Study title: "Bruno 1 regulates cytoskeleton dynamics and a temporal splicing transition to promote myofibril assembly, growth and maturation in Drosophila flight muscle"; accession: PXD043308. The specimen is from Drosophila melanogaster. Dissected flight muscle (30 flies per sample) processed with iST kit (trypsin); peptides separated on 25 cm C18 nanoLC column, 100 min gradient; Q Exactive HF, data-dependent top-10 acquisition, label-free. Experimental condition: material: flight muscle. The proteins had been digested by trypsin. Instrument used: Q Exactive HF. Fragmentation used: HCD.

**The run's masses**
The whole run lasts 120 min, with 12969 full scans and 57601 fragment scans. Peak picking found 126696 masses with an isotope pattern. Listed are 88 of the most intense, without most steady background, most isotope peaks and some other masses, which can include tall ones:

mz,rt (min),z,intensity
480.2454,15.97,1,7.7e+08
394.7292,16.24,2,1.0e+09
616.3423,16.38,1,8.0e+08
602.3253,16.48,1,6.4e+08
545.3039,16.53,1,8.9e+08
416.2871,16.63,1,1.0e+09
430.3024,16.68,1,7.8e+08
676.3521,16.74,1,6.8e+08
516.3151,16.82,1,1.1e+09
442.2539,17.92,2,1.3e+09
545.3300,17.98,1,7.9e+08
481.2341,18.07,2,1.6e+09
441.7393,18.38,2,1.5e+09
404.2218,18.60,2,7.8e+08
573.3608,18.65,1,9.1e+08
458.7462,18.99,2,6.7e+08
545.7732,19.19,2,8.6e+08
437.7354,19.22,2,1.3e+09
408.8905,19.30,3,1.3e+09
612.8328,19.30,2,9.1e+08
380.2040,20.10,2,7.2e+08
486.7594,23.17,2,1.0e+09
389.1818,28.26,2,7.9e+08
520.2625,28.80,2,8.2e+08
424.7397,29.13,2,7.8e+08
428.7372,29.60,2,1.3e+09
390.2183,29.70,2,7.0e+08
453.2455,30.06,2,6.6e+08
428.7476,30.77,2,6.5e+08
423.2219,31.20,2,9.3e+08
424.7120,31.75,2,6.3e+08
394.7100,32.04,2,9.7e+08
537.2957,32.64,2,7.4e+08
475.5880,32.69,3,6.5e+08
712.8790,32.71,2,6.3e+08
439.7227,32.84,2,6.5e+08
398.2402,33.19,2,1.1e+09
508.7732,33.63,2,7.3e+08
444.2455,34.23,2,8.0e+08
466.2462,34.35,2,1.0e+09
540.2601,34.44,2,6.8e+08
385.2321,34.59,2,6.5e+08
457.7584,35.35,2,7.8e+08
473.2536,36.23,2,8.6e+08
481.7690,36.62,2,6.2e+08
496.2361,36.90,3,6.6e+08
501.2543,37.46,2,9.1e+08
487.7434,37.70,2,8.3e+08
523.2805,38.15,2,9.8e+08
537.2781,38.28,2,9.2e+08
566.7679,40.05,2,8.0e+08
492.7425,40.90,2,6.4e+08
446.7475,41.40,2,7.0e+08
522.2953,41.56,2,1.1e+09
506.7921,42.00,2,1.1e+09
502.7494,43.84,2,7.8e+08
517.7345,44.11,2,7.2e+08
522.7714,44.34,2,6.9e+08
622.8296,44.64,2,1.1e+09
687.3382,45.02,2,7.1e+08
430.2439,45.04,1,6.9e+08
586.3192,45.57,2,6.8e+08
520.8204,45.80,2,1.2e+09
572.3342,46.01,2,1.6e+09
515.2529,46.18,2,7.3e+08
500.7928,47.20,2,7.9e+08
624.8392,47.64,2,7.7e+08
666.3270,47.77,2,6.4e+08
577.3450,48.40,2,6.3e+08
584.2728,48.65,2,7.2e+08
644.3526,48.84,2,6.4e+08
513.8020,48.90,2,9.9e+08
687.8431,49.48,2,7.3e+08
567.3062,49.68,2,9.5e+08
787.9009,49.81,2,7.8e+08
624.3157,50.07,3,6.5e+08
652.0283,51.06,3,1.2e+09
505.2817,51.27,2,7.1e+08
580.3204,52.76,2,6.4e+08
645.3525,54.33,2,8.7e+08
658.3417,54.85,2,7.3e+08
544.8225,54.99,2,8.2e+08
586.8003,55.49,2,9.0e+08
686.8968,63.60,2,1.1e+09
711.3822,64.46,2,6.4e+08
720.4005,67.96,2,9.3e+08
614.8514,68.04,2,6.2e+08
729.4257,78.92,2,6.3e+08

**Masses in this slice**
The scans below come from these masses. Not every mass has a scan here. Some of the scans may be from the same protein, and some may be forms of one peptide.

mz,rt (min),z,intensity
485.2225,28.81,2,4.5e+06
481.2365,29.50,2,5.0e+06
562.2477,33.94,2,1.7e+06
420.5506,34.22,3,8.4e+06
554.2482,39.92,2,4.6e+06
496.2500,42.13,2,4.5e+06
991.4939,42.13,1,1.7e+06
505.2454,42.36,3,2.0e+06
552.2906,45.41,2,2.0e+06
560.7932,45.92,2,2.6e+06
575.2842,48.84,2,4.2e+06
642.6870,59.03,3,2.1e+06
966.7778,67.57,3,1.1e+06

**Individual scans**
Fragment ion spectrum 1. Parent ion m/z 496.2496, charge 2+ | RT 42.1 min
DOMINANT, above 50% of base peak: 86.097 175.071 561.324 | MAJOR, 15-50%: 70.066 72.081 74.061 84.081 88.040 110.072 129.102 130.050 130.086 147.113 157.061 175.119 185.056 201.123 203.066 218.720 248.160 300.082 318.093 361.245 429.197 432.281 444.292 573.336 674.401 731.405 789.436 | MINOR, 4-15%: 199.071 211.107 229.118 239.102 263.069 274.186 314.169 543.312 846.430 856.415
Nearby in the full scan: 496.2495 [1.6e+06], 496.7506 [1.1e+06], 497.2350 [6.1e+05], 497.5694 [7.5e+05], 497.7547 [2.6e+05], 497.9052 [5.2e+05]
Marked peaks: 147.113 y1 +K, 248.160 y2 +T, 361.245 y3 +L, 432.281 y4 +A, 561.324 y5 +E, 674.401 y6 +I, 789.436 y7 +D, 203.066 b2 +DS, 318.093 b3 +D, 129.102 y1-H2O, 130.086 y1-NH3, 543.312 y5-H2O, 185.056 b2-H2O, 300.082 b3-H2O, 88.040 a1, 175.071 a2, 201.123 int. DI-CO, 229.118 int. DI, 314.169 int. IEA, 429.197 int. DIEA, 74.061 immonium T, 84.081 immonium K-NH3, 86.097 immonium L/I
Suggested sequence: DSDIEALTK
Assignment confidence: secure, 99%
Other contenders: none

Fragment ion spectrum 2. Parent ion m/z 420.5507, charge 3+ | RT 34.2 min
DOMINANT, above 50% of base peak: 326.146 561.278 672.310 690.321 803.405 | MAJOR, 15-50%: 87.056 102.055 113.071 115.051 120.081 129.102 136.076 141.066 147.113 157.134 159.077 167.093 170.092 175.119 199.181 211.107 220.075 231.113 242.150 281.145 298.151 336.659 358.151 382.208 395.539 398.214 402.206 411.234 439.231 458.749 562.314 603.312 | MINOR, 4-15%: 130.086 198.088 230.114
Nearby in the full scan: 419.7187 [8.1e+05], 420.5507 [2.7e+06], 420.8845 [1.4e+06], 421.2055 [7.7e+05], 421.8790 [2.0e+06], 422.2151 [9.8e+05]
Marked peaks: 175.119 y1 +R, 803.405 y7, 402.206 y7 2+, 458.749 y8 2+ +L, 198.088 b2-H2O, 326.146 b3-H2O, 439.231 b4-H2O, 87.056 immonium N
Suggested sequence: QSQLQTTPNSR
Assignment confidence: uncertain, 40%
Other contenders: none

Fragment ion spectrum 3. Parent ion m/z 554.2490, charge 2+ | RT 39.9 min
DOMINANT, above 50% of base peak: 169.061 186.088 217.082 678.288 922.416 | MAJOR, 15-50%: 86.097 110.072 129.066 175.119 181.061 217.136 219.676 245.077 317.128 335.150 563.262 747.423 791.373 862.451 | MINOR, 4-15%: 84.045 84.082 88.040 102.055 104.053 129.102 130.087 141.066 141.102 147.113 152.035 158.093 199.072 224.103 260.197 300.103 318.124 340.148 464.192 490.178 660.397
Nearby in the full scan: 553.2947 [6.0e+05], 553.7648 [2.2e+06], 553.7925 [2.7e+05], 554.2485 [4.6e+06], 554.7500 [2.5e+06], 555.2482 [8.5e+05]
Marked peaks: 175.119 y1 +R, 335.150 y2 +C[Carbamidomethyl], 464.192 y3 +E, 563.262 y4 +V, 678.288 y5 +D, 791.373 y6 +L, 922.416 y7 +M, 186.088 b2 +GQ, 317.128 b3 +M, 318.124 y2-NH3, 169.061 b2-NH3, 300.103 b3-NH3, 158.093 a2, 84.045 immonium E-H2O, 86.097 immonium L/I, 88.040 immonium D, 102.055 immonium E, 104.053 immonium M
Suggested sequence: GQMLDVEC[Carbamidomethyl]R
Assignment confidence: secure, 99%
Other contenders: none

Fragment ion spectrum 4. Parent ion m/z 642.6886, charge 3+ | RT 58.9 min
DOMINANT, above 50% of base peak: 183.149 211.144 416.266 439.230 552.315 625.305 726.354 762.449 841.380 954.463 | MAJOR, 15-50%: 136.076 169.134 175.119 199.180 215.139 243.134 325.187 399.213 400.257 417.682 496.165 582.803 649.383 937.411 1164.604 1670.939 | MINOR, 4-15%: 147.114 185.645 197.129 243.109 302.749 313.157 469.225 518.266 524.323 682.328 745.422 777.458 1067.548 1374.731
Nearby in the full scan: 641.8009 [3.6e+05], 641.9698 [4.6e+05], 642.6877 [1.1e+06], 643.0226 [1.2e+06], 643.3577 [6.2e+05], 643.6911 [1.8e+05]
Marked peaks: 175.119 y1 +R, 399.213 y3 +SH, 625.305 y5 +PE, 313.157 y5 2+, 726.354 y6 +T, 841.380 y7 +D, 954.463 y8 +I, 1067.548 y9 +L, 1164.604 y10 +P, 582.803 y10 2+, 1374.731 y12 +PL, 197.129 b2 +PV, 325.187 b3 +Q, 439.230 b4 +N, 552.315 b5 +I, 762.449 b7 +PL, 469.225 y8-NH3 2+, 745.422 b7-NH3, 169.134 a2, 524.323 a5, 183.149 int. IP-CO, 211.144 int. IP, 243.109 int. QN
Suggested sequence: PVQNIPLPLIDTPESHR
Assignment confidence: secure, 99%
Other contenders: none

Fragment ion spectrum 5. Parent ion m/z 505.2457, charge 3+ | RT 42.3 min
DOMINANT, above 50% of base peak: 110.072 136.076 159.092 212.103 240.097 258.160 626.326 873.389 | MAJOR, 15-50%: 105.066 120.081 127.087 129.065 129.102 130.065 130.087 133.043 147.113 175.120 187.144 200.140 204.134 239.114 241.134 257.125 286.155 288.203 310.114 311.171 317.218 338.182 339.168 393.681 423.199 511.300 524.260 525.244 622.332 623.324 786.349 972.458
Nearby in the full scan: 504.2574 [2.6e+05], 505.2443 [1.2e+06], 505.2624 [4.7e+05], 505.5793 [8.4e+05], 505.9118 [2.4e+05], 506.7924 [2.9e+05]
Marked peaks: 147.113 y1 +K, 204.134 y2 +G, 317.218 y3 +L, 511.300 y5 +GH, 626.326 y6 +N[Deamidated], 786.349 y7 +C[Carbamidomethyl], 393.681 y7 2+, 873.389 y8 +S, 972.458 y9 +V, 257.125 b2 +QQ, 129.102 y1-H2O, 130.087 y1-NH3, 239.114 b2-H2O, 240.097 b2-NH3, 338.182 b3-H2O, 339.168 b3-NH3, 524.260 b4-H2O, 525.244 b4-NH3, 623.324 b5-H2O, 258.160 int. VW-CO, 286.155 int. VW, 310.114 int. N[Deamidated]GH, 423.199 int. N[Deamidated]GHL, 110.072 immonium H, 133.043 immonium C(cam), 159.092 immonium W
Suggested sequence: QQVWVSC[Carbamidomethyl]N[Deamidated]GHLGK
Assignment confidence: secure, 99%
Other contenders: none

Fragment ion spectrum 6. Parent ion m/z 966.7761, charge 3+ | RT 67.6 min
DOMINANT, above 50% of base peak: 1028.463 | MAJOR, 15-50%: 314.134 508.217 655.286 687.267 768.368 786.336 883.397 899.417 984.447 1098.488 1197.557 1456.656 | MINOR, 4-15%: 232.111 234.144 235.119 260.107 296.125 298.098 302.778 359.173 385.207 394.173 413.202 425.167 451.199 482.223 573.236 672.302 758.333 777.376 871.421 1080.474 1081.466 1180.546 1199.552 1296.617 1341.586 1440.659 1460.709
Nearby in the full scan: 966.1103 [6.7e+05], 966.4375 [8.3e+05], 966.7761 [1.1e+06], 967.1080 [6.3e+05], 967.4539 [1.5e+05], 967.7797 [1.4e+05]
Marked peaks: 234.144 y2 +SK, 394.173 y3 +C[Carbamidomethyl], 451.199 y4 +G, 508.217 y5 +G, 655.286 y6 +F, 768.368 y7 +L, 883.397 y8 +D, 984.447 y9 +T, 1098.488 y10 +N, 1197.557 y11 +V, 1296.617 y12 +V, 1456.656 y13 +C[Carbamidomethyl], 298.098 b2 +HC[Carbamidomethyl], 687.267 b6, 786.336 b7 +V, 899.417 b8 +L, 1028.463 b9 +E, 1341.586 b12 +PTD, 1440.659 b13 +V, 1080.474 y10-H2O, 1081.466 y10-NH3, 871.421 a8, 232.111 int. VC[Carbamidomethyl]-CO, 260.107 int. VC[Carbamidomethyl], 296.125 int. PTD-H2O, 314.134 int. PTD, 359.173 int. VC[Carbamidomethyl]V, 413.202 int. PTDV, 573.236 int. PTDVC[Carbamidomethyl], 672.302 int. PTDVC[Carbamidomethyl]V
Suggested sequence: HC[Carbamidomethyl]GFGQVLEPTDVC[Carbamidomethyl]VVNTDLFGGC[Carbamidomethyl]SK via the M+2 peak
Assignment confidence: secure, 99%
Other contenders: none

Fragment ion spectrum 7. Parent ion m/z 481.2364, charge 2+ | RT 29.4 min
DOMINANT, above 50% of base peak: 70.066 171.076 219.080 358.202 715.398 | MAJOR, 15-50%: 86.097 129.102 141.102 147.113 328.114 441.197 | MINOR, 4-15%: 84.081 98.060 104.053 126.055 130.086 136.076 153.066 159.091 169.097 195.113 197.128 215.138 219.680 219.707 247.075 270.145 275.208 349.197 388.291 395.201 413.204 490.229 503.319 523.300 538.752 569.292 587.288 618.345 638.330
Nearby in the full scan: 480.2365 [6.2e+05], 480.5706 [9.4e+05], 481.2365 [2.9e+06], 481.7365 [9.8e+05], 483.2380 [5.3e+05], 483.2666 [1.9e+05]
Marked peaks: 147.113 y1 +K, 275.208 y2 +K, 388.291 y3 +L, 503.319 y4 +D, 618.345 y5 +D, 715.398 y6 +P, 358.202 y6 2+, 247.075 b2 +DM, 129.102 y1-H2O, 130.086 y1-NH3, 349.197 y6-H2O 2+, 219.080 a2, 328.114 int. PDD, 441.197 int. PDDL, 569.292 int. PDDLK, 70.066 immonium P, 84.081 immonium K-NH3, 86.097 immonium L/I, 104.053 immonium M
Suggested sequence: DMPDDLKK
Assignment confidence: secure, 99%
Other contenders: none

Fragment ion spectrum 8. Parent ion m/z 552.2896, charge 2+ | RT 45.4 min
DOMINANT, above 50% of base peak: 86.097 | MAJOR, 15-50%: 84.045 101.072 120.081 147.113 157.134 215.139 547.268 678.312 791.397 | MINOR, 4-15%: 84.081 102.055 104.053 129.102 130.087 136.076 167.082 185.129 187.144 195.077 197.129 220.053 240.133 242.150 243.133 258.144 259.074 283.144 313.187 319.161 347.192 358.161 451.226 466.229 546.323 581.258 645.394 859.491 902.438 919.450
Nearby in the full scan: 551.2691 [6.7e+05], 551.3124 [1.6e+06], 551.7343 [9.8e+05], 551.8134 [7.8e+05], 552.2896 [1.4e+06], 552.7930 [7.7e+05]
Marked peaks: 147.113 y1 +K, 347.192 y3 +AE, 547.268 y5 +AE, 678.312 y6 +M, 791.397 y7 +L, 919.450 y8 +Q, 185.129 b2 +AL, 313.187 b3 +Q, 129.102 y1-H2O, 130.087 y1-NH3, 258.144 y2-H2O, 451.226 y8-H2O 2+, 157.134 a2, 242.150 int. LQ, 84.045 immonium E-H2O, 84.081 immonium K-NH3, 86.097 immonium L/I, 101.072 immonium Q, 102.055 immonium E, 104.053 immonium M
Suggested sequence: ALQLMAEAEK
Assignment confidence: secure, 99%
Other contenders: none
Likely also present: LEDVVASIQK, 2+, precursor 551.31. Ions: 243.133 b2, 358.161 b3, 546.323 y5, 645.394 y6, 859.491 y8

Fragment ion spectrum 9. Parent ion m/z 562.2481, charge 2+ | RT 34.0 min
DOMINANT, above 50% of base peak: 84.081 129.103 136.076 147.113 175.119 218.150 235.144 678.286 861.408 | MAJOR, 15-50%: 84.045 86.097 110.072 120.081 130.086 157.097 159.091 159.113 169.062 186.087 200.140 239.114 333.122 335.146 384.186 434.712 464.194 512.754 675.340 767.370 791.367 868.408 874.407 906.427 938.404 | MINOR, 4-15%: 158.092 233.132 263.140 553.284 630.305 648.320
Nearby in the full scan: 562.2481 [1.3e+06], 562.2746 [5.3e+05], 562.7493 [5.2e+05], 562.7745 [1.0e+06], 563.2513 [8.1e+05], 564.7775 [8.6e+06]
Relative to scan 3, this peptide measures about 16.00 Da heavier. Recurring here: scan 3's b2, y1, y2, y3, y5 and y6. Moved by the same mass: that scan's b3 to 333.122, y7 to 938.404.
Marked peaks: 175.119 y1 +R, 335.146 y2 +C[Carbamidomethyl], 464.194 y3 +E, 678.286 y5 +DV, 791.367 y6 +L, 938.404 y7 +M[Oxidation], 186.087 b2 +GQ, 333.122 b3 +M[Oxidation], 874.407 y7-CH4SO, 169.062 b2-NH3, 158.092 a2, 84.045 immonium E-H2O, 86.097 immonium L/I
Suggested sequence: GQM[Oxidation]LDVEC[Carbamidomethyl]R
Assignment confidence: secure, 99%
Other contenders: none

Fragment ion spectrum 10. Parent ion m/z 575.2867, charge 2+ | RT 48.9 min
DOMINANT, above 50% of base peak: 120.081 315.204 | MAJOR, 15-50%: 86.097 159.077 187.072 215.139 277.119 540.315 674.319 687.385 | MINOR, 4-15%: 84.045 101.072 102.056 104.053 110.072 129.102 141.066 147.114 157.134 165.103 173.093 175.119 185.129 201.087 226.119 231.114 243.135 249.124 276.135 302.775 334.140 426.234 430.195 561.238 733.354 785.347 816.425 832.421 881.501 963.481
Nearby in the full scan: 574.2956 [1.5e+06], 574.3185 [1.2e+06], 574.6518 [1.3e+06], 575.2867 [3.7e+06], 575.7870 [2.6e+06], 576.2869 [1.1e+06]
Marked peaks: 147.114 y1 +K, 315.204 y3 +PA, 540.315 y5 +PQ, 687.385 y6 +F, 816.425 y7 +E, 187.072 b2 +GE, 334.140 b3 +F, 129.102 y1-H2O, 426.234 y4-NH3, 159.077 a2, 226.119 int. PQ, 249.124 int. EF-CO, 277.119 int. EF, 84.045 immonium E-H2O, 101.072 immonium Q, 102.056 immonium E, 120.081 immonium F
Suggested sequence: GEFEFPQPAK
Assignment confidence: probable, 90%
Other contenders: none

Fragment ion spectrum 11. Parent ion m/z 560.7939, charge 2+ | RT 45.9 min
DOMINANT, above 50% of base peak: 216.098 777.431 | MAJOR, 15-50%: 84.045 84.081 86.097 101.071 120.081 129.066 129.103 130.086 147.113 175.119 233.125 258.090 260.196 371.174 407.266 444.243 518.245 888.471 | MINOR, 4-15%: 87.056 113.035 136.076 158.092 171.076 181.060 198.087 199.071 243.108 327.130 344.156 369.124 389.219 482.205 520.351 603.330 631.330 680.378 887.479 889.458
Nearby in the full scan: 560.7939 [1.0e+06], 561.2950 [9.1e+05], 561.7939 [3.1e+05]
Marked peaks: 147.113 y1 +K, 260.196 y2 +L, 407.266 y3 +F, 520.351 y4 +I, 680.378 y5 +C[Carbamidomethyl], 777.431 y6 +P, 389.219 y6 2+, 216.098 b2 +TN, 344.156 b3 +Q, 129.103 y1-H2O, 130.086 y1-NH3, 888.471 y7-NH3, 198.087 b2-H2O, 199.071 b2-NH3, 327.130 b3-NH3, 243.108 int. NQ, 258.090 int. PC[Carbamidomethyl], 371.174 int. PC[Carbamidomethyl]I, 518.245 int. PC[Carbamidomethyl]IF, 631.330 int. PC[Carbamidomethyl]IFL, 84.045 immonium Q-NH3, 84.081 immonium K-NH3, 86.097 immonium L/I, 87.056 immonium N, 101.071 immonium Q, 120.081 immonium F
Suggested sequence: TNQPC[Carbamidomethyl]IFLK
Assignment confidence: secure, 99%
Other contenders: none

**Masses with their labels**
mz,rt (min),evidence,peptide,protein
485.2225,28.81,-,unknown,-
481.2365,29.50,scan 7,DMPDDLKK,nrv1
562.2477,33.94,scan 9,GQM[Oxidation]LDVEC[Carbamidomethyl]R,nrv1
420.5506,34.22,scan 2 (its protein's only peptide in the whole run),QSQLQTTPNSR (only a guess),"RING-type E3 ubiquitin transferase (Q7KT86), if the peptide is right (rests on one peptide)"
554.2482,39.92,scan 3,GQMLDVEC[Carbamidomethyl]R,nrv1
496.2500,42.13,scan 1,DSDIEALTK,mRpL28
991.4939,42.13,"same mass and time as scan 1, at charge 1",DSDIEALTK,mRpL28
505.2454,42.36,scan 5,QQVWVSC[Carbamidomethyl]N[Deamidated]GHLGK,nrv1
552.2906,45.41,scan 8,ALQLMAEAEK,alphaSnap
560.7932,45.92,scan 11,TNQPC[Carbamidomethyl]IFLK,nrv1
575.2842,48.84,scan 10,GEFEFPQPAK,nrv1
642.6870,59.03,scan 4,PVQNIPLPLIDTPESHR,mRpL28
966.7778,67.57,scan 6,HC[Carbamidomethyl]GFGQVLEPTDVC[Carbamidomethyl]VVNTDLFGGC[Carbamidomethyl]SK via the M+2 peak,nrv1

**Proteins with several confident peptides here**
- Scans 1 and 4: 2 peptides of Large ribosomal subunit protein bL28m (mRpL28, Q9VMX0). These scans cover residues 68-84 and 273-281 of its 302 residues.
- Scans 3, 5, 6, 7, 9, 10 and 11: 6 peptides of Sodium/potassium-transporting ATPase subunit beta-1 (nrv1, Q24046). These scans cover residues 11-20, 142-167, 175-183, 201-208, 219-231 and 275-283 of its 309 residues.